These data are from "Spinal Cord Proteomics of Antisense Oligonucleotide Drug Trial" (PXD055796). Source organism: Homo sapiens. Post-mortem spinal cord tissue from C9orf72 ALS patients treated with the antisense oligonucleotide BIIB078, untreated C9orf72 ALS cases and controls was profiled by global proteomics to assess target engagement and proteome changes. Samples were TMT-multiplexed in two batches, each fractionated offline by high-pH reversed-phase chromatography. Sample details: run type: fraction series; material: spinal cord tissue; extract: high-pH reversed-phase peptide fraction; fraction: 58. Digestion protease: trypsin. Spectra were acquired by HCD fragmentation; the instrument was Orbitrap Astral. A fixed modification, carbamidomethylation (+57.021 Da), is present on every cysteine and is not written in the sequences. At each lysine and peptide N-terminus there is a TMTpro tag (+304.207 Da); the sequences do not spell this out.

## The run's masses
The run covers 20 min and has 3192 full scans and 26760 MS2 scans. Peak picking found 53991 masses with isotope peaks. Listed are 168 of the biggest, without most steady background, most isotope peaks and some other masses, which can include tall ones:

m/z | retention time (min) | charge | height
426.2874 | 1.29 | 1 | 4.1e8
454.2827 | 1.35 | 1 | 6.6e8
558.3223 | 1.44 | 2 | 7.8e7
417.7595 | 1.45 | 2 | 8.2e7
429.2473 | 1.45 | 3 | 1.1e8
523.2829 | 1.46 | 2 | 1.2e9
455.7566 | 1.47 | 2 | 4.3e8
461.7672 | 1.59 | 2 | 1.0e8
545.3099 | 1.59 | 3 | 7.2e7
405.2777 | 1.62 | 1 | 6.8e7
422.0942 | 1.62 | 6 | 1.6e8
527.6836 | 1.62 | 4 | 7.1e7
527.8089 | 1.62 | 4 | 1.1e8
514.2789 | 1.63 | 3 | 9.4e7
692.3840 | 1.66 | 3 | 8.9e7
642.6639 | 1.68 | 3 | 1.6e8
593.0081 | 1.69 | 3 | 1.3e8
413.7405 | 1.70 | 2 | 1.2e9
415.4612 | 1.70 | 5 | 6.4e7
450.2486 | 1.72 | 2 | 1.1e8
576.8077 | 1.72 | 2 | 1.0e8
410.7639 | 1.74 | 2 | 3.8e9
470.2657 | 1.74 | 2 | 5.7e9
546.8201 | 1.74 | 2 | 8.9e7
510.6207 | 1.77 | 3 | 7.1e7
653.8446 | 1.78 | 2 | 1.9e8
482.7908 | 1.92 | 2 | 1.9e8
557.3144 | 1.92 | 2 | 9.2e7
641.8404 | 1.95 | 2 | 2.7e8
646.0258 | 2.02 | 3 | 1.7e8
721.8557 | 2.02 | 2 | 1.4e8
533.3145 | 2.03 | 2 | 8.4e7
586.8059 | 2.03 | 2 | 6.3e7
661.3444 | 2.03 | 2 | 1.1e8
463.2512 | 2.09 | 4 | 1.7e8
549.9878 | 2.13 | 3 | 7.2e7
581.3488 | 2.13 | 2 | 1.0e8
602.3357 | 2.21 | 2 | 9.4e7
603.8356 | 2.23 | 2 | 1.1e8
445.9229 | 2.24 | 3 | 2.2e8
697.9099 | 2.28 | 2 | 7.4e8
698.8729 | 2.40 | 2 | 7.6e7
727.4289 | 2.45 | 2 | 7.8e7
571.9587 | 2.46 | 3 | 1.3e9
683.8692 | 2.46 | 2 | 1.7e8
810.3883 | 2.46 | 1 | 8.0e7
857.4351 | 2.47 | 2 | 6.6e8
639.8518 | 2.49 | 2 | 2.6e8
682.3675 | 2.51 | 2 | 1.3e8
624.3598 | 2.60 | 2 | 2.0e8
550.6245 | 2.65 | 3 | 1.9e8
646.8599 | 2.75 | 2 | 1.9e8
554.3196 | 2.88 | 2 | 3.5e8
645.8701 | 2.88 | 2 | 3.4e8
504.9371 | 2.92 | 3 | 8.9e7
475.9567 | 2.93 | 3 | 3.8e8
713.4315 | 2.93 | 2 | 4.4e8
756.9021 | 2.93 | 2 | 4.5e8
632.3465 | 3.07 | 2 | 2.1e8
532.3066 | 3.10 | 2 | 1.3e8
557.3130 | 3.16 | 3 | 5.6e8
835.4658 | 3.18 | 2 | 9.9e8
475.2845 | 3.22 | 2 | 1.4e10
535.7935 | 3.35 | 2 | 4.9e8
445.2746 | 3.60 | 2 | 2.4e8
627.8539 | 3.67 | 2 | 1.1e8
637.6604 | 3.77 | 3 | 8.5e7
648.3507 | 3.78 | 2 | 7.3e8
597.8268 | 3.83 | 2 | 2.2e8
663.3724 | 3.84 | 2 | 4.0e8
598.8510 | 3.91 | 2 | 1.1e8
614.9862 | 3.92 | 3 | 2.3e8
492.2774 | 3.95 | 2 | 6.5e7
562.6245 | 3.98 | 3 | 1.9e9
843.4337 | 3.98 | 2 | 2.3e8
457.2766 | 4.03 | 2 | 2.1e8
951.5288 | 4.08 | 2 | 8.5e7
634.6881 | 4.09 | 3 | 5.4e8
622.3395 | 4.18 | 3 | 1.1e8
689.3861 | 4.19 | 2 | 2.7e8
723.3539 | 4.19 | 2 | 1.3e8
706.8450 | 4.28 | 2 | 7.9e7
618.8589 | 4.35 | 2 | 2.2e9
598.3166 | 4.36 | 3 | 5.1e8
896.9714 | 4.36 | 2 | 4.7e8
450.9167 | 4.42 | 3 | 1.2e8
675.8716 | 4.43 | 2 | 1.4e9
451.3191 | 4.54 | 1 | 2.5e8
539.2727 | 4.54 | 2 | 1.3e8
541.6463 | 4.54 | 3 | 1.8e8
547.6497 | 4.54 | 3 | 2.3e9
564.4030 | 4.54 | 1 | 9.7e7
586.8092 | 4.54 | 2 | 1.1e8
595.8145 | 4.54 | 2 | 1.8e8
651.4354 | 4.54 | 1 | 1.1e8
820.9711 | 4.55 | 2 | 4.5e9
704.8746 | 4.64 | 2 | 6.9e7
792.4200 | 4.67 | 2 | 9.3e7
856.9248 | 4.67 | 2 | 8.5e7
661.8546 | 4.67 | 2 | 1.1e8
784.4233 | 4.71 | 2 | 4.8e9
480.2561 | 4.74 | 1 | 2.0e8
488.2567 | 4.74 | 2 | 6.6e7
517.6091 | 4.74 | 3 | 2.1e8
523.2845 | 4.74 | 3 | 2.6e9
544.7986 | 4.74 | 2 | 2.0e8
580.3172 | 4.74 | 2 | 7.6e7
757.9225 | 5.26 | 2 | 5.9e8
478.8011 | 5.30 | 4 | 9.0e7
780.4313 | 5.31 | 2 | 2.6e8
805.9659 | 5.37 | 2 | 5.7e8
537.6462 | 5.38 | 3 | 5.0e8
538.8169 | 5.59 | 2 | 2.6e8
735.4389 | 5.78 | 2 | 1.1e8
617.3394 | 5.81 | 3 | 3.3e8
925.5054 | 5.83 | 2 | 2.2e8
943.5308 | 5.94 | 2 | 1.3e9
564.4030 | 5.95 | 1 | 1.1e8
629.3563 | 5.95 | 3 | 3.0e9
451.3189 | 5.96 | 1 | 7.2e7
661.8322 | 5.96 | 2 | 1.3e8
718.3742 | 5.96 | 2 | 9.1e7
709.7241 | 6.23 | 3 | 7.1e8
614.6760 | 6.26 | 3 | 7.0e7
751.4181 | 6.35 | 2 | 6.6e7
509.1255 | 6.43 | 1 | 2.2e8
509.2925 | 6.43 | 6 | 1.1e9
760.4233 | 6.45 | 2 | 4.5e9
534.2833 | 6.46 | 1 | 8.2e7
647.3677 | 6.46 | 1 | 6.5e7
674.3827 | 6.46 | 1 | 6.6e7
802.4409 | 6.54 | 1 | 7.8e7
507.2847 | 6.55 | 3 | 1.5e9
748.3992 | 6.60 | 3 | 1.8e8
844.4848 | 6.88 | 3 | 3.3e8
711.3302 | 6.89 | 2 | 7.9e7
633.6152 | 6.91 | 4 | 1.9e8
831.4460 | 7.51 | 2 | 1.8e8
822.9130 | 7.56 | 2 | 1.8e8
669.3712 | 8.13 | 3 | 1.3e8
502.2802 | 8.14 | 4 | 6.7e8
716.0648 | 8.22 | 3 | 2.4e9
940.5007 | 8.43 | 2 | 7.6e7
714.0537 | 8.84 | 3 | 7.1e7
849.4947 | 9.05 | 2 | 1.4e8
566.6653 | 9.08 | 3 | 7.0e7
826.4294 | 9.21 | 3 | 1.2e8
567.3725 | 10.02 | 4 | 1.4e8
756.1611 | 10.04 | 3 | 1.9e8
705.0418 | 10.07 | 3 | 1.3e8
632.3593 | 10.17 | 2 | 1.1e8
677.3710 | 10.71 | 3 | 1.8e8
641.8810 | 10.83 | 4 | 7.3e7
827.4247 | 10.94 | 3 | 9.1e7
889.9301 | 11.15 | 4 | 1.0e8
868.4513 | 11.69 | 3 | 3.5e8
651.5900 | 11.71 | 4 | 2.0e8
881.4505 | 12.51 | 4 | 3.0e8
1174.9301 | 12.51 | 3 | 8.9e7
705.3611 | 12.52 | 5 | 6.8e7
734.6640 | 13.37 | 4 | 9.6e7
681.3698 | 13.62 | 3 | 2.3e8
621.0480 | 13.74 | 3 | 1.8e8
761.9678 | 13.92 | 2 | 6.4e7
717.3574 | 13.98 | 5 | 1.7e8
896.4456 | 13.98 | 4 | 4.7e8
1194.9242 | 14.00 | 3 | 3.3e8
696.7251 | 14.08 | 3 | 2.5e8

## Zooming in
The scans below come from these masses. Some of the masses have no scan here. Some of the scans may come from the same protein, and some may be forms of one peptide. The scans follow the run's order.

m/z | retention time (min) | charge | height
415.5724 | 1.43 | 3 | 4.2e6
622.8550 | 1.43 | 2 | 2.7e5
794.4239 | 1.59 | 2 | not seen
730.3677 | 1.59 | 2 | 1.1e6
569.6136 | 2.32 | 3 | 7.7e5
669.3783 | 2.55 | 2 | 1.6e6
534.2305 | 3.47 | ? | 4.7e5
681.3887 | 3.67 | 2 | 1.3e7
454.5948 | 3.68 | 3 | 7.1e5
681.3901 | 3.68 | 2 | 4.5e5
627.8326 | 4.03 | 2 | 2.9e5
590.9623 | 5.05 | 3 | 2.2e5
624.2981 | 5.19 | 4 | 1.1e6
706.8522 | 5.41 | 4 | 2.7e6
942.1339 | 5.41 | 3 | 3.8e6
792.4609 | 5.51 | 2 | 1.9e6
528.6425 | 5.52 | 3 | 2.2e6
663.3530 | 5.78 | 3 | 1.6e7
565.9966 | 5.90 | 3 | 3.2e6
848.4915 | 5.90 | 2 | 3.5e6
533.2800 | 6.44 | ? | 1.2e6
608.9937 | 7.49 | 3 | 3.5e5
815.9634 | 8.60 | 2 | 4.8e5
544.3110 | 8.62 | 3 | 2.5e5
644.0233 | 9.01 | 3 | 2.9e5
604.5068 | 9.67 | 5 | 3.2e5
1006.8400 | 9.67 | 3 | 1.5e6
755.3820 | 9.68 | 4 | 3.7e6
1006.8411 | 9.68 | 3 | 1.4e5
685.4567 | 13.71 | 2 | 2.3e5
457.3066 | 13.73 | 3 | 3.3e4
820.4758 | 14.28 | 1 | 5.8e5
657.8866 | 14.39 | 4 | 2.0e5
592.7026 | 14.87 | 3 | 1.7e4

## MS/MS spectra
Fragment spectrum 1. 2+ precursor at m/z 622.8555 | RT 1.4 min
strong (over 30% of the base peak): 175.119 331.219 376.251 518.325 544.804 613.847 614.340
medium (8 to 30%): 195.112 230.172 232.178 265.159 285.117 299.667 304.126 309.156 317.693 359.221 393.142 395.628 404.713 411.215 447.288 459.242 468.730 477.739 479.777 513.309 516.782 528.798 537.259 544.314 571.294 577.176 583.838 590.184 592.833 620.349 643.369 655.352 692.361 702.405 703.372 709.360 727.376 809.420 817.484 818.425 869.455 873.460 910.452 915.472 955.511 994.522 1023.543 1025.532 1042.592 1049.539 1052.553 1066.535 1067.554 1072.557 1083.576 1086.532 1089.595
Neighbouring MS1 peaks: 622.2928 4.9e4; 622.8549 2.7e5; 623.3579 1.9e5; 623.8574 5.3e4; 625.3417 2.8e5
Explained peaks: 175.119 = y1 +R | 331.219 = y2 +R | 727.376 = y6 | 869.455 = y8 +AA | 376.251 = b1 +A | 447.288 = b2 +A | 518.325 = b3 +A | 702.405 = b5 +PS | 613.847 = prec-H2O 2+ | 614.340 = prec-NH3 2+
Candidate: AAAPSPDRR (0.99)

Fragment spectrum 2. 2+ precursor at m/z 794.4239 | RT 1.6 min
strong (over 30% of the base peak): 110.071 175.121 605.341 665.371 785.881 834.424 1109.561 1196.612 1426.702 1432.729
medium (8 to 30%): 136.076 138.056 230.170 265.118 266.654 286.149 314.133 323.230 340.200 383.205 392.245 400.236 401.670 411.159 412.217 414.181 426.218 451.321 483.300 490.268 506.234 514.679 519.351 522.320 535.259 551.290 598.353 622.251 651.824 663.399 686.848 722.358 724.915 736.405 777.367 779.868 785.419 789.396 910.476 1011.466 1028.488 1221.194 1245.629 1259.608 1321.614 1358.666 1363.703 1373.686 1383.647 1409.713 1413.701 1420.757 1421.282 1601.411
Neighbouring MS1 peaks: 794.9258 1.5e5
Explained peaks: 175.121 = y1 +R | 400.236 = y4 +PGA | 665.371 = y7 +PPA | 736.405 = y8 +A | 412.217 = y9 2+ +S | 910.476 = y10 +S | 1109.561 = y12 +AQ | 1196.612 = y13 +S | 392.245 = b1 +S | 286.149 = y3-NH3 | 383.205 = y4-NH3 | 551.290 = y6-NH3 | 834.424 = b6-H2O | 522.320 = a3 | 785.419 = prec-H2O 2+
Candidate: SSAQSSAPPAPGAR (0.99)

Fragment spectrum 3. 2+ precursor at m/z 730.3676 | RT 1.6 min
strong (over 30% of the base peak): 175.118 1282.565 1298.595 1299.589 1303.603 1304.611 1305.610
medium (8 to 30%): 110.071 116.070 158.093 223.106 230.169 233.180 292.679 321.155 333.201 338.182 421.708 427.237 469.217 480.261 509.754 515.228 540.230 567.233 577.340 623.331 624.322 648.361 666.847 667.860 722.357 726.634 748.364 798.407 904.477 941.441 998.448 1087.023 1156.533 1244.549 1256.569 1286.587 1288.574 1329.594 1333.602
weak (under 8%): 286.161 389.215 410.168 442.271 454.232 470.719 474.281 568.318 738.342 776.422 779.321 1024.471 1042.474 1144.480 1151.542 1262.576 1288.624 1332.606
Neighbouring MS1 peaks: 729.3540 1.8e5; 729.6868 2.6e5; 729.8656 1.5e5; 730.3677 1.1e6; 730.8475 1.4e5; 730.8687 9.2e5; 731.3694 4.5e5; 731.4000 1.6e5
Explained peaks: 175.118 = y1 +R | 338.182 = y2 +Y | 470.719 = y7 2+ | 648.361 = b3 +NTQ | 776.422 = b4 +Q | 904.477 = b5 +Q | 158.093 = y1-NH3 | 321.155 = y2-NH3
Candidate: NTQQQMSYR (0.90)

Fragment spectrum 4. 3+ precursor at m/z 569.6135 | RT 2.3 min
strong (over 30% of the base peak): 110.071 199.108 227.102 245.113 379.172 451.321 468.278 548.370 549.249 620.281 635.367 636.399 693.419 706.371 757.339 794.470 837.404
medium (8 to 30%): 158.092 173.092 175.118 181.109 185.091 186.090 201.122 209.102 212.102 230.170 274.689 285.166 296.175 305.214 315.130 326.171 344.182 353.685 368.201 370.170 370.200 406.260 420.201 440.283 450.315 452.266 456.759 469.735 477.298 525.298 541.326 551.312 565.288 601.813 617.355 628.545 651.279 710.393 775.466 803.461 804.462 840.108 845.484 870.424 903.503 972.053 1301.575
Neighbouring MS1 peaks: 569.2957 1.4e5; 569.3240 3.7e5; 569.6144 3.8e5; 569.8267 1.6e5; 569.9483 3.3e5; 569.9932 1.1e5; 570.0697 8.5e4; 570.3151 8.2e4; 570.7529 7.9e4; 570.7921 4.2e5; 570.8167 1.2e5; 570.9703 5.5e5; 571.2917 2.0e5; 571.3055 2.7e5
Explained peaks: 175.118 = y1 +R | 420.201 = y3 +NM | 549.249 = y4 +E | 620.281 = y5 +A | 757.339 = y6 +H | 379.172 = y6 2+ | 870.424 = y7 +I | 1301.575 = y11 | 406.260 = b1 +T | 477.298 = b2 +A | 706.371 = b4 +ND | 837.404 = b5 +M | 158.092 = y1-NH3 | 370.170 = y6-H2O 2+ | 315.130 = AEN internal | 110.071 = imm H | 305.214 = whole tag
Candidate: TANDMIHAENMR (0.99)

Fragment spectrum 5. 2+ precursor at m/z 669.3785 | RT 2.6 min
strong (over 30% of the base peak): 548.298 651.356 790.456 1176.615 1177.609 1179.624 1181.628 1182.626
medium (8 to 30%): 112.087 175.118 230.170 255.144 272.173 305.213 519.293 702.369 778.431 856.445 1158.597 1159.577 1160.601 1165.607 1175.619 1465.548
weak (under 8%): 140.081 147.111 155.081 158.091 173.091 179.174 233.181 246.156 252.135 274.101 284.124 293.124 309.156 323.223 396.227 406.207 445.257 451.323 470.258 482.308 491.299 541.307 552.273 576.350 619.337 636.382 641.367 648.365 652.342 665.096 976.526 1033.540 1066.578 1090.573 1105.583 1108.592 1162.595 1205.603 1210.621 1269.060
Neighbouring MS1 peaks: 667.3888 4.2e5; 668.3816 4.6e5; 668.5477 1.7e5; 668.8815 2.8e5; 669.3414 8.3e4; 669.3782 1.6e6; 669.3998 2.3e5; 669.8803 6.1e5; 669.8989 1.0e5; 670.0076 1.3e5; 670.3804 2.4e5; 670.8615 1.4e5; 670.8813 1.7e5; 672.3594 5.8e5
Explained peaks: 175.118 = y1 +R | 272.173 = y2 +P | 482.308 = y4 +PL | 636.382 = y6 +PG | 790.456 = y8 +PG | 976.526 = y10 +GE | 548.298 = b3 +GGE | 702.369 = b5 +PG | 856.445 = b7 +PG | 1066.578 = b9 +PL | 158.091 = y1-NH3 | 255.144 = y2-NH3 | 252.135 = PGP internal | 284.124 = GEP internal | 309.156 = PGPG internal | 406.207 = PGPGP internal | 519.293 = PGPGPL internal | 112.087 = imm R-NH3 | 305.213 = whole tag
Candidate: GGEPGPGPLPR (0.99)

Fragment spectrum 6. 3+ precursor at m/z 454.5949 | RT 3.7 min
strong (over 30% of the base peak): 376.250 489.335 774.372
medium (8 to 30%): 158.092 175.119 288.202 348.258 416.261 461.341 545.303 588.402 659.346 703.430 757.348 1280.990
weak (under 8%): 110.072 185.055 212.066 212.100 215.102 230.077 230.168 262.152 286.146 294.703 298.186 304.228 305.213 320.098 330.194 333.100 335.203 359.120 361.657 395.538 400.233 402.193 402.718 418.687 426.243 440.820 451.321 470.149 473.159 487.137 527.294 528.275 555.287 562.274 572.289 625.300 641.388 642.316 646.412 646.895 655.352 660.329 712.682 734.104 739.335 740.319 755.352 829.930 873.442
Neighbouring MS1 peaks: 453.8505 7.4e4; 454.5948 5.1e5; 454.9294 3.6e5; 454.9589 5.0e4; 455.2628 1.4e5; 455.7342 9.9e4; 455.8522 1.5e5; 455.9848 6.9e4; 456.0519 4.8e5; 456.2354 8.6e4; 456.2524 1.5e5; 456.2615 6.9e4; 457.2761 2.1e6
Explained peaks: 175.119 = y1 +R | 288.202 = y2 +L | 416.261 = y3 +Q | 545.303 = y4 +E | 659.346 = y5 +N | 774.372 = y6 +D | 873.442 = y7 +V | 376.250 = b1 +A | 489.335 = b2 +L | 588.402 = b3 +V | 703.430 = b4 +D | 158.092 = y1-NH3 | 527.294 = y4-H2O | 528.275 = y4-NH3 | 642.316 = y5-NH3 | 757.348 = y6-NH3 | 348.258 = a1 | 461.341 = a2 | 215.102 = VD internal | 230.077 = DN internal | 359.120 = DNE internal | 305.213 = whole tag
Candidate: ALVDNEQLR (0.99)

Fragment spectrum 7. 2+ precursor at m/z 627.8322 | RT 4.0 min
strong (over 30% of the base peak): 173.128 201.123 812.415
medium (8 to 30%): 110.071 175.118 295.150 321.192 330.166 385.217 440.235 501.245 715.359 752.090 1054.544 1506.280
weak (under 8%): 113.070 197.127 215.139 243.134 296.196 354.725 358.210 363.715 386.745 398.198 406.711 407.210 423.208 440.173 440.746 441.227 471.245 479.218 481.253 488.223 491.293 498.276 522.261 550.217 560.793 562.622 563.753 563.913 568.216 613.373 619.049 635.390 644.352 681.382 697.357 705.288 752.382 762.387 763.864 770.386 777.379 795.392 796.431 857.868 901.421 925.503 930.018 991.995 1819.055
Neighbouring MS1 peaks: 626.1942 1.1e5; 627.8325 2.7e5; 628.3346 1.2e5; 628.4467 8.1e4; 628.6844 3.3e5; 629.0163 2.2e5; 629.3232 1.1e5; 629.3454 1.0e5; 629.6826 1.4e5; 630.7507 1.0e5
Explained peaks: none made
Candidate: unidentified

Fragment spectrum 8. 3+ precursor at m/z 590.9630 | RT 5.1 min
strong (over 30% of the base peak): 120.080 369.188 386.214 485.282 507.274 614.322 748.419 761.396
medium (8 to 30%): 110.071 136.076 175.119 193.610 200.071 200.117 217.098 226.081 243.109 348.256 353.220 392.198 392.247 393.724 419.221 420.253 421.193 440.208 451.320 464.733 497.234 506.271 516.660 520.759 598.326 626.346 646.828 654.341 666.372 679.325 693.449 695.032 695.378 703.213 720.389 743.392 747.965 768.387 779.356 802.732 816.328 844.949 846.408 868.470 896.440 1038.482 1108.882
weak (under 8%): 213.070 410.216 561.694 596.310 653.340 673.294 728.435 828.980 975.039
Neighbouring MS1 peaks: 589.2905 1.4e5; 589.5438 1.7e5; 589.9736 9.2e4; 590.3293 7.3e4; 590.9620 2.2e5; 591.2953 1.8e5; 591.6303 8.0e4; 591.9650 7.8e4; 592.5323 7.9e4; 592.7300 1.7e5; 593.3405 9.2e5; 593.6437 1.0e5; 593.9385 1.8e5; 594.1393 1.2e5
Explained peaks: 175.119 = y1 +R | 386.214 = y3 +PN | 193.610 = y3 2+ | 485.282 = y4 +V | 614.322 = y5 +E | 761.396 = y6 +F | 392.247 = b1 +S | 507.274 = b2 +D | 654.341 = b3 +F | 768.387 = b4 +N | 896.440 = b5 +Q | 369.188 = y3-NH3 | 596.310 = y5-H2O | 743.392 = y6-H2O | 626.346 = a3 | 243.109 = NQ internal | 120.080 = imm F
Candidate: SDFNQNFEVPNR (0.99)

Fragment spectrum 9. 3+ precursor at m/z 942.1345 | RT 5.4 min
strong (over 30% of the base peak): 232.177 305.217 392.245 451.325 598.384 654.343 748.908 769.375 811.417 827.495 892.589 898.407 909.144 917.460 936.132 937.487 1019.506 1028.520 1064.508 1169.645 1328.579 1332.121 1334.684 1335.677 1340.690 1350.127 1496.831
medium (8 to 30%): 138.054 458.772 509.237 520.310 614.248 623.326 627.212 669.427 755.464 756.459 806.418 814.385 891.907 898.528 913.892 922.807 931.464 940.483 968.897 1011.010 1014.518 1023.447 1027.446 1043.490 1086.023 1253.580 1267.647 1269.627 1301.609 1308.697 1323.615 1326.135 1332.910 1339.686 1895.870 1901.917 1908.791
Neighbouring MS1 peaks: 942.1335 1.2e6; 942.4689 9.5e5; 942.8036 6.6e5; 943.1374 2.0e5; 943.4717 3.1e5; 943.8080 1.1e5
Explained peaks: 451.325 = y1 +K | 598.384 = y2 +F | 669.427 = y3 +A | 756.459 = y4 +S | 827.495 = y5 +A | 898.528 = y6 +A | 1169.645 = y9 +PSS | 1496.831 = y12 +GNR | 748.908 = y12 2+ | 806.418 = y13 2+ +D | 1028.520 = y17 2+ | 1086.023 = y18 2+ +D | 392.245 = b1 +S | 654.343 = b3 +FD | 769.375 = b4 +D | 898.407 = b5 +E | 1027.446 = b6 +E | 1328.579 = b9 +SVD | 1019.506 = y17-H2O 2+ | 936.132 = prec-H2O 3+
Candidate: SFDDEESVDGNRPSSAASAFK (0.99)

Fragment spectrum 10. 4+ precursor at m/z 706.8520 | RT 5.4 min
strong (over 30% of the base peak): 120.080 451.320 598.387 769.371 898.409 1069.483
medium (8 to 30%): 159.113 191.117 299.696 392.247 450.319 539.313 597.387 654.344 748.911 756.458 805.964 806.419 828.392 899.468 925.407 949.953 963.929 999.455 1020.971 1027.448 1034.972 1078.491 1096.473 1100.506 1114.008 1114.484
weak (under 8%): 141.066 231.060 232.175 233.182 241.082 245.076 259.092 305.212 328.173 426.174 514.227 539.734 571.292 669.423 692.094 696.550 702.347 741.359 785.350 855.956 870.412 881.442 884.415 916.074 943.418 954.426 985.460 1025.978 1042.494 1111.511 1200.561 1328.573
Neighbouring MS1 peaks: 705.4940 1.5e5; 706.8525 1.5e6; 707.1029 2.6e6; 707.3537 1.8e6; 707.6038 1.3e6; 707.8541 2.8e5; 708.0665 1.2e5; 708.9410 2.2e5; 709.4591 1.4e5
The same neutral mass as scan 9, in a different charge state and at about the same time. Shared peaks include that scan's b6, b9, y1, y2, y3, y4, y12 2+ and y13 2+.
Explained peaks: 451.320 = y1 +K | 598.387 = y2 +F | 299.696 = y2 2+ | 669.423 = y3 +A | 756.458 = y4 +S | 748.911 = y12 2+ | 806.419 = y13 2+ +D | 855.956 = y14 2+ +V | 899.468 = y15 2+ +S | 392.247 = b1 +S | 539.313 = b2 +F | 654.344 = b3 +D | 769.371 = b4 +D | 898.409 = b5 +E | 1027.448 = b6 +E | 1114.484 = b7 +S | 1328.573 = b9 +VD | 963.929 = b15 2+ | 999.455 = b16 2+ +A | 1034.972 = b17 2+ +A | 1078.491 = b18 2+ +S | 1114.008 = b19 2+ +A | 1096.473 = b7-H2O | 1025.978 = b17-H2O 2+ | 1069.483 = b18-H2O 2+ | 870.412 = a5 | 702.347 = prec-H2O 4+ | 231.060 = DD internal | 241.082 = EE-H2O internal | 245.076 = DE internal | 259.092 = EE internal | 328.173 = GNR internal | 120.080 = imm F | 305.212 = whole tag
Candidate: SFDDEESVDGNRPSSAASAFK (0.99)

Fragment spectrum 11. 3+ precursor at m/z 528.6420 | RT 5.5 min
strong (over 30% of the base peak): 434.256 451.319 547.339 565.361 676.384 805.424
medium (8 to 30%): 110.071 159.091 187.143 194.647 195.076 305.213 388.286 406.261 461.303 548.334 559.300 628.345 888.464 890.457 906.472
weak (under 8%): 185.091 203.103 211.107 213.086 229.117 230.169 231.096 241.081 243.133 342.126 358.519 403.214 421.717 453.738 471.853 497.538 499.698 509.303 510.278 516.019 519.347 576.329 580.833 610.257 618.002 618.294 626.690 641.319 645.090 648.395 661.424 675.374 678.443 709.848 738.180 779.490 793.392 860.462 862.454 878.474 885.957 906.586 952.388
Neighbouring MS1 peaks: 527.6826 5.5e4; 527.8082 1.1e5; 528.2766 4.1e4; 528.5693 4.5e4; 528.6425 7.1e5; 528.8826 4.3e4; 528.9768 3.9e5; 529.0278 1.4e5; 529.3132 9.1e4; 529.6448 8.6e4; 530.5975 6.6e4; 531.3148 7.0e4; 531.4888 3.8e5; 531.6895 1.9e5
Explained peaks: 451.319 = y1 +K | 565.361 = y2 +N | 678.443 = y3 +L | 779.490 = y4 +T | 434.256 = b1 +E | 547.339 = b2 +L | 676.384 = b3 +E | 805.424 = b4 +E | 906.472 = b5 +T | 548.334 = y2-NH3 | 661.424 = y3-NH3 | 888.464 = b5-H2O | 406.261 = a1 | 519.347 = a2 | 878.474 = a5 | 203.103 = ET-CO internal | 213.086 = ET-H2O internal | 231.096 = ET internal | 243.133 = LE internal | 305.213 = whole tag
Candidate: ELEETLNK (0.99)

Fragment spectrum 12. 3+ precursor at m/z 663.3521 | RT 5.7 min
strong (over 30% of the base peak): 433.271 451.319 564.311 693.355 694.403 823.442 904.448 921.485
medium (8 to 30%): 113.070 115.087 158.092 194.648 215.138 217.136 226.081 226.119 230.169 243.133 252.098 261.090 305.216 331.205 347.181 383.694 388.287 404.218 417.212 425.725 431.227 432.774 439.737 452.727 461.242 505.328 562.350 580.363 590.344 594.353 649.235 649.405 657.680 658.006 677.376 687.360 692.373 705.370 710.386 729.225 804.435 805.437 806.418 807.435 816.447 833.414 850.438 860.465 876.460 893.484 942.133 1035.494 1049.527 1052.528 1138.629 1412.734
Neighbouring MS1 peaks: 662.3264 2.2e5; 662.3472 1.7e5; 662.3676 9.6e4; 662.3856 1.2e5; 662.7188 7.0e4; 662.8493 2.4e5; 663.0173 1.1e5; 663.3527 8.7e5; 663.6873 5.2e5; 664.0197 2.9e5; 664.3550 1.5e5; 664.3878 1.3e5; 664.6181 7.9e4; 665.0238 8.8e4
Explained peaks: 451.319 = y1 +K | 580.363 = y2 +E | 694.403 = y3 +N | 823.442 = y4 +E | 1138.629 = y7 +AML | 433.271 = b1 +Q | 564.311 = b2 +M | 693.355 = b3 +E | 850.438 = b4 +R(cit) | 425.725 = b4 2+ | 921.485 = b5 +A | 461.242 = b5 2+ | 1052.528 = b6 +M | 562.350 = y2-H2O | 677.376 = y3-NH3 | 805.437 = y4-H2O | 806.418 = y4-NH3 | 833.414 = b4-NH3 | 417.212 = b4-NH3 2+ | 904.448 = b5-NH3 | 452.727 = b5-NH3 2+ | 1035.494 = b6-NH3 | 893.484 = a5 | 657.680 = prec-NH3 3+ | 215.138 = LE-CO internal | 243.133 = LE internal | 261.090 = ME internal | 305.216 = whole tag
Candidate: QMER(cit)AMLENEK (0.90)

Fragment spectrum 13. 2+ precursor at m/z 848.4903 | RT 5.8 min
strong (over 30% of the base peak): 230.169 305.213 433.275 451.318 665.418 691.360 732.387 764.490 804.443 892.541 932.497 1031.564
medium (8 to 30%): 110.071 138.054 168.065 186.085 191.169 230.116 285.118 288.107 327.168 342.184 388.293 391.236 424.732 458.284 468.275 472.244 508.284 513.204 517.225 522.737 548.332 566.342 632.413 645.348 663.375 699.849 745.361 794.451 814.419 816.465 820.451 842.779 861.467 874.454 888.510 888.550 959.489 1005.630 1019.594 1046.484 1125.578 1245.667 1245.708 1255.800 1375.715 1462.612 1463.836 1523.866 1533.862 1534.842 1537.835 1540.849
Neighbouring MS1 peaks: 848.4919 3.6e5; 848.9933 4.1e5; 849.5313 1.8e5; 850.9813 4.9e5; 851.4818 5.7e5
Explained peaks: 451.318 = y1 +K | 566.342 = y2 +D | 665.418 = y3 +V | 764.490 = y4 +V | 892.541 = y6 +GA | 1005.630 = y7 +L | 433.275 = b1 +Q | 691.360 = b3 +EE | 804.443 = b4 +L | 861.467 = b5 +G | 932.497 = b6 +A | 1031.564 = b7 +V | 1245.667 = b9 +VD | 548.332 = y2-H2O | 1245.708 = y9-H2O | 663.375 = a3 | 305.213 = whole tag
Candidate: QEELGAVVDK (0.99)

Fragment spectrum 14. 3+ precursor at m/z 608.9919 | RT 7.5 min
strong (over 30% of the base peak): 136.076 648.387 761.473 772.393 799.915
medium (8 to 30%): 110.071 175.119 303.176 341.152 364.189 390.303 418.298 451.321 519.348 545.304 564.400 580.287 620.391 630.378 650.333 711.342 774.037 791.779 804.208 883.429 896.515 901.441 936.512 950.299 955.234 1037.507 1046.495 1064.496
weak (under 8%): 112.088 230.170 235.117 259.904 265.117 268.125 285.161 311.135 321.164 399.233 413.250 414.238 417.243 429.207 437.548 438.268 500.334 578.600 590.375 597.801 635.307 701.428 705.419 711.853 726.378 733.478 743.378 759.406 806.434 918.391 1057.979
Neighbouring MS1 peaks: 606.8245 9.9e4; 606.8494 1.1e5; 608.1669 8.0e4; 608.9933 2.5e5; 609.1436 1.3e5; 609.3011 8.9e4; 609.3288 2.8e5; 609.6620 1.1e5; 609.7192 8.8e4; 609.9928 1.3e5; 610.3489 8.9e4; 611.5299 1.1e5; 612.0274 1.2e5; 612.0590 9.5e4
Explained peaks: 175.119 = y1 +R | 303.176 = y2 +Q | 545.304 = y4 +EI | 772.393 = y7 +GT(-h2o)S | 901.441 = y8 +E | 1064.496 = y9 +Y | 418.298 = b1 +I | 519.348 = b2 +T | 648.387 = b3 +E | 761.473 = b4 +I | 399.233 = y3-NH3 | 883.429 = y8-H2O | 1046.495 = y9-H2O | 580.287 = y10-H2O 2+ | 630.378 = b3-H2O | 390.303 = a1 | 620.391 = a3 | 733.478 = a4 | 112.088 = imm R-NH3 | 136.076 = imm Y
Candidate: ITEIYEGT(-h2o)SEIQR (0.50); ITEIYEGTS(-h2o)EIQR (0.40)
Same sequence; the site is what is uncertain.

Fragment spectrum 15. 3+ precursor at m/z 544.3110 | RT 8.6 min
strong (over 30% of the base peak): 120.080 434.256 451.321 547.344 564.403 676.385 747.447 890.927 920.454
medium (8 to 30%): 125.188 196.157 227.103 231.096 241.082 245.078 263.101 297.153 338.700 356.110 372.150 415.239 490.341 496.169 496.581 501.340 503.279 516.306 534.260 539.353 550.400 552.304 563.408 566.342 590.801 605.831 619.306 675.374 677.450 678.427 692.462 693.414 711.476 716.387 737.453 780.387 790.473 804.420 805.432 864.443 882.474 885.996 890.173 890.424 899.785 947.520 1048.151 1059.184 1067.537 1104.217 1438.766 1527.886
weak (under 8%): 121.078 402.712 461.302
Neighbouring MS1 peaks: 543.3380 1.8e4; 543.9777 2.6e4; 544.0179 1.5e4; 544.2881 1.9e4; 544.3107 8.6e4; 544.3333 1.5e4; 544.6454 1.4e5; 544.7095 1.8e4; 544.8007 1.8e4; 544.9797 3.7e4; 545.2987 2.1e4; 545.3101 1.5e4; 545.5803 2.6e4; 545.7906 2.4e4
Explained peaks: 451.321 = y1 +K | 564.403 = y2 +I | 711.476 = y3 +F | 434.256 = b1 +E | 547.344 = b2 +L | 676.385 = b3 +E | 805.432 = b4 +E | 920.454 = b5 +D | 1067.537 = b6 +F | 120.080 = imm F
Candidate: ELEEDFIK (0.99)

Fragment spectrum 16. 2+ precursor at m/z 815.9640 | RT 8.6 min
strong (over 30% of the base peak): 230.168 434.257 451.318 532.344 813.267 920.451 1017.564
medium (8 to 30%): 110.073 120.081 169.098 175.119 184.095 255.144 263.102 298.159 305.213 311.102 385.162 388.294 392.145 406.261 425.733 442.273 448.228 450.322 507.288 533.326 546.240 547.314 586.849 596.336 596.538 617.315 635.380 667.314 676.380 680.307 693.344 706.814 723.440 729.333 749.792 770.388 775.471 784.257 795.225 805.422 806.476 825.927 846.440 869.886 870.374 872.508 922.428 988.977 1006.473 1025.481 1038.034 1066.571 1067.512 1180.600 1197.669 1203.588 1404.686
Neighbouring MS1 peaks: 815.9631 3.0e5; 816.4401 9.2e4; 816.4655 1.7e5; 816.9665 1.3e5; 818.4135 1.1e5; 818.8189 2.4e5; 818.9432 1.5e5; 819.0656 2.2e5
The same neutral mass as scan 15, in a different charge state and at about the same time. Shared peaks include that scan's b1, b3, b4, b5, b6 and y1.
Explained peaks: 451.318 = y1 +K | 1197.669 = y7 | 434.257 = b1 +E | 676.380 = b3 +LE | 805.422 = b4 +E | 920.451 = b5 +D | 1067.512 = b6 +F | 1180.600 = b7 +I | 1066.571 = y6-H2O | 406.261 = a1 | 392.145 = EDF internal | 120.081 = imm F | 305.213 = whole tag
Candidate: ELEEDFIK (0.98)

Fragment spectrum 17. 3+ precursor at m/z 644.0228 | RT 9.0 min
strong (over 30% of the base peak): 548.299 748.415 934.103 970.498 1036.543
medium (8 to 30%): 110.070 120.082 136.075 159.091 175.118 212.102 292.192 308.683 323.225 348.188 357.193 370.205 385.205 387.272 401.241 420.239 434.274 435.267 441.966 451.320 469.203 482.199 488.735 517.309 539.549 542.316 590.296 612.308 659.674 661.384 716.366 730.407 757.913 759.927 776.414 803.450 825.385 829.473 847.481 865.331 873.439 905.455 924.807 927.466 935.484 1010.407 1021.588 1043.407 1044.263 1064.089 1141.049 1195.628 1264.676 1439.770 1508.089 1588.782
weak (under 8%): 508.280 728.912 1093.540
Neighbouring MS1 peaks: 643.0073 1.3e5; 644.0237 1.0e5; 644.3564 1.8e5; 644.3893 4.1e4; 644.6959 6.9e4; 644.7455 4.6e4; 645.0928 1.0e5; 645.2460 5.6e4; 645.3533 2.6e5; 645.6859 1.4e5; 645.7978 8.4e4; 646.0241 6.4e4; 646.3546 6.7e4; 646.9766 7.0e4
Explained peaks: 175.118 = y1 +R | 387.272 = y3 +LV | 873.439 = y7 | 970.498 = y8 +P | 420.239 = b1 +D | 548.299 = b2 +Q | 661.384 = b3 +I | 748.415 = b4 +S | 847.481 = b5 +V | 730.407 = b4-H2O | 829.473 = b5-H2O | 469.203 = PNEQ internal
Candidate: DQISVLPNEQDLVR (0.99)

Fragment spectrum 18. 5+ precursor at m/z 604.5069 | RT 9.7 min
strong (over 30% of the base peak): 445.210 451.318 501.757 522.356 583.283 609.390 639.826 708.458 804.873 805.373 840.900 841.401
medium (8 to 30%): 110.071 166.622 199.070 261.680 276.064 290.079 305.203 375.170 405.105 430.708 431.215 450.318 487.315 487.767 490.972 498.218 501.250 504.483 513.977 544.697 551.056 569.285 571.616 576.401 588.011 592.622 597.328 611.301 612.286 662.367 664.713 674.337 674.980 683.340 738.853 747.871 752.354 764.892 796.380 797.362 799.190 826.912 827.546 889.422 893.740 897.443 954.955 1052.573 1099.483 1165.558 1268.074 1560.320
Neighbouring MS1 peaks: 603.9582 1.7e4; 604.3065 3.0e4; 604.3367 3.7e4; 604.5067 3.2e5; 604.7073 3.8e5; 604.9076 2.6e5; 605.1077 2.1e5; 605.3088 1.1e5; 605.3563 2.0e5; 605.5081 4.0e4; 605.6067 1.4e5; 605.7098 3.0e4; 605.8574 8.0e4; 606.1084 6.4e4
Explained peaks: 451.318 = y1 +K | 522.356 = y2 +A | 261.680 = y2 2+ | 609.390 = y3 +S | 305.203 = y3 2+ | 708.458 = y4 +V | 752.354 = b4 | 889.422 = b5 +H | 445.210 = b5 2+ | 501.757 = b6 2+ +I | 1165.558 = b7 +Y | 583.283 = b7 2+ | 639.826 = b8 2+ +L | 683.340 = b9 2+ +S | 747.871 = b10 2+ +E | 805.373 = b11 2+ +D | 840.900 = b12 2+ +A | 897.443 = b13 2+ +L | 954.955 = b14 2+ +D | 1099.483 = b16 2+ +CE | 674.337 = b9-H2O 2+ | 738.853 = b10-H2O 2+ | 796.380 = b11-H2O 2+ | 276.064 = DC internal | 290.079 = CE internal | 405.105 = DCE internal | 110.071 = imm H | 841.401 = b12 2+ 13C
Candidate: TEGCHIYLSEDALDCEIVSAK (0.99)

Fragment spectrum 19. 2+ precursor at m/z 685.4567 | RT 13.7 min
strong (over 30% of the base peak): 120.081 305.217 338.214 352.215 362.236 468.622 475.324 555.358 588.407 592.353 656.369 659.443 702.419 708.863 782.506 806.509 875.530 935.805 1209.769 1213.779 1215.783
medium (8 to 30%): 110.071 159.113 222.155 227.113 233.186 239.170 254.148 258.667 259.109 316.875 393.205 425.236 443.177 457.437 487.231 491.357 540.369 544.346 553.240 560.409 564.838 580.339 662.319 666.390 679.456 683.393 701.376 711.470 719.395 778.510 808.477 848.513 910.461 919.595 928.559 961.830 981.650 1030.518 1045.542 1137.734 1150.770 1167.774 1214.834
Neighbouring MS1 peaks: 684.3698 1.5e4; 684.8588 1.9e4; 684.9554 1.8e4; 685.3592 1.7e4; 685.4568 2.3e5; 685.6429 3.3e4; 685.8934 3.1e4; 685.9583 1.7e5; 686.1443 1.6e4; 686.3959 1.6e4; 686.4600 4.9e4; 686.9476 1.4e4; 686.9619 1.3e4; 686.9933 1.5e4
Explained peaks: 711.470 = y3 +FLK | 782.506 = y4 +A | 362.236 = b1 +G | 475.324 = b2 +L | 588.407 = b3 +L | 659.443 = b4 +A | 806.509 = b5 +F | 919.595 = b6 +L | 560.409 = a3 | 778.510 = a5 | 120.081 = imm F | 305.217 = whole tag
Candidate: GLLAFLK (0.99)

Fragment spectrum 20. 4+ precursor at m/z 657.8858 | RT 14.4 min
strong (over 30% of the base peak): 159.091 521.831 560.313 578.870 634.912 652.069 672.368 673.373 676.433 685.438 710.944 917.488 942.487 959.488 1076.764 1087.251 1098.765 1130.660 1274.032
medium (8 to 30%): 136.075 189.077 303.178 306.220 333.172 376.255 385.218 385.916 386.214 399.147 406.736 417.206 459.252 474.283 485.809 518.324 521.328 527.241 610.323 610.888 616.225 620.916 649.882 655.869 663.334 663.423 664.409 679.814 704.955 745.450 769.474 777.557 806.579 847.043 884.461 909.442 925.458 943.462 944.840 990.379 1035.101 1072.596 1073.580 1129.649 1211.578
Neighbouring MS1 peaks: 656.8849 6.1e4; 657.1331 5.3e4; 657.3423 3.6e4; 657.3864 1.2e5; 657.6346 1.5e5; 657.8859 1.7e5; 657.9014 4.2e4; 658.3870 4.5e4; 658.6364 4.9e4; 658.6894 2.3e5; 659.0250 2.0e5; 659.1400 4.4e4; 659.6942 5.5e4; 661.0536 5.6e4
Explained peaks: 303.178 = y2 +QR | 560.313 = y5 +SGL | 959.488 = y9 | 521.831 = b4 2+ | 634.912 = b6 2+ +LI | 685.438 = b7 2+ +T | 884.461 = y8-H2O | 676.433 = b7-H2O 2+ | 769.474 = b8-H2O 2+ | 159.091 = imm W
Candidate: SKFALITWIGENVSGLQR at M+1 (0.85)

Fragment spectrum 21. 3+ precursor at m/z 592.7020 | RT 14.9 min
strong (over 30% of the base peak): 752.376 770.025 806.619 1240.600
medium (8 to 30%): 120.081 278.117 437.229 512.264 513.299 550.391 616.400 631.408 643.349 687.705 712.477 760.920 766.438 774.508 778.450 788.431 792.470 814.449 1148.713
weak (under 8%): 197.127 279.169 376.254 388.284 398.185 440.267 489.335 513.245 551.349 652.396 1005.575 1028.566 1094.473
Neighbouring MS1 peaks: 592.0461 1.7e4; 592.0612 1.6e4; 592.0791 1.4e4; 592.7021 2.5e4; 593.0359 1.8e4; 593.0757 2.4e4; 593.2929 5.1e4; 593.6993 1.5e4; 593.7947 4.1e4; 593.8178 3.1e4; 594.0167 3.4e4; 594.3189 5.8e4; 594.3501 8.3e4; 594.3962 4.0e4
Explained peaks: 550.391 = y2 +VK | 376.254 = b1 +A | 489.335 = b2 +L | 652.396 = b3 +Y | 766.438 = b4 +N
Candidate: ALYNLLAYVK (0.75)

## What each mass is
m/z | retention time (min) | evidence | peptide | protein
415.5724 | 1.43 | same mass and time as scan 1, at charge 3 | AAAPSPDRR | HCN2
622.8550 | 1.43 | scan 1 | AAAPSPDRR | HCN2
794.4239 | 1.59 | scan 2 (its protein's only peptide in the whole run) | SSAQSSAPPAPGAR | MAP6D1 (rests on one peptide)
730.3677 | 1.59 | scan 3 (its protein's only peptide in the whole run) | NTQQQMSYR | ABRAXAS2 (rests on one peptide)
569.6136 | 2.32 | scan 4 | TANDMIHAENMR | MSN
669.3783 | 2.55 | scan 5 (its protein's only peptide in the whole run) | GGEPGPGPLPR | DMWD (rests on one peptide)
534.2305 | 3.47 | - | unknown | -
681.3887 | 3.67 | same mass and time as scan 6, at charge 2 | ALVDNEQLR | HIP1R
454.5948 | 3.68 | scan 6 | ALVDNEQLR | HIP1R
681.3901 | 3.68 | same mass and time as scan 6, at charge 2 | ALVDNEQLR | HIP1R
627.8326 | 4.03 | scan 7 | unknown | -
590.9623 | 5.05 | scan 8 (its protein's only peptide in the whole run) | SDFNQNFEVPNR | MNDA (rests on one peptide)
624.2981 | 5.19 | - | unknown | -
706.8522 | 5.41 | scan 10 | SFDDEESVDGNRPSSAASAFK | CLASP2
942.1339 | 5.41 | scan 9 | SFDDEESVDGNRPSSAASAFK | CLASP2
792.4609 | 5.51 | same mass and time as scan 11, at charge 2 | ELEETLNK | CLASP2
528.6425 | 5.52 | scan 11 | ELEETLNK | CLASP2
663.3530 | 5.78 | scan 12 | QMER(cit)AMLENEK | MSN
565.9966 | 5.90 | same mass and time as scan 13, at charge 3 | QEELGAVVDK | HIP1R
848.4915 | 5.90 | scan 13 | QEELGAVVDK | HIP1R
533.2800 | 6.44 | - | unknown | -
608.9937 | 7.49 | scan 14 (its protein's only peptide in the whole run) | ITEIYEGT(-h2o)SEIQR (site uncertain) | ACADS (rests on one peptide)
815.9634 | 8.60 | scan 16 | ELEEDFIK | COTL1
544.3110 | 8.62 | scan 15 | ELEEDFIK | COTL1
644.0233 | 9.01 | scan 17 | DQISVLPNEQDLVR | SPAG9
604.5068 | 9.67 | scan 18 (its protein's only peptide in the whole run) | TEGCHIYLSEDALDCEIVSAK | CAP2 (rests on one peptide)
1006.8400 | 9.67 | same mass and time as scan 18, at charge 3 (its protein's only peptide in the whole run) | TEGCHIYLSEDALDCEIVSAK | CAP2 (rests on one peptide)
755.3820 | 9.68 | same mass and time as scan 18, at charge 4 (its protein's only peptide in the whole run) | TEGCHIYLSEDALDCEIVSAK | CAP2 (rests on one peptide)
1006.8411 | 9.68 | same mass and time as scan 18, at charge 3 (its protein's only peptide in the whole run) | TEGCHIYLSEDALDCEIVSAK | CAP2 (rests on one peptide)
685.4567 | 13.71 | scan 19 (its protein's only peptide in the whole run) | GLLAFLK | AGPAT3 (rests on one peptide)
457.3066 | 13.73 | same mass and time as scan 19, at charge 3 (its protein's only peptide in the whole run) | GLLAFLK | AGPAT3 (rests on one peptide)
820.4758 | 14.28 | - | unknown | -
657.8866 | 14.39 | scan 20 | SKFALITWIGENVSGLQR at M+1 | COTL1
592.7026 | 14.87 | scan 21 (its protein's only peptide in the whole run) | ALYNLLAYVK (uncertain) | IFIT5, if the peptide is right (rests on one peptide)

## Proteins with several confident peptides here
- Scans 4 and 12: 2 peptides of Moesin (MSN, P26038). These scans cover residues 317-327 and 539-550 of its 577 residues.
- Scans 6 and 13: 2 peptides of Huntingtin-interacting protein 1-related protein (HIP1R, O75146). These scans cover residues 405-413 and 776-785 of its 1068 residues.
- Scans 9, 10 and 11: 2 peptides of CLIP-associating protein 2 (CLASP2, O75122). These scans cover residues 8-28 and 87-94 of its 1294 residues.
- Scans 15, 16 and 20: 2 peptides of Coactosin-like protein (COTL1, Q14019). These scans cover residues 74-91 and 119-126 of its 142 residues.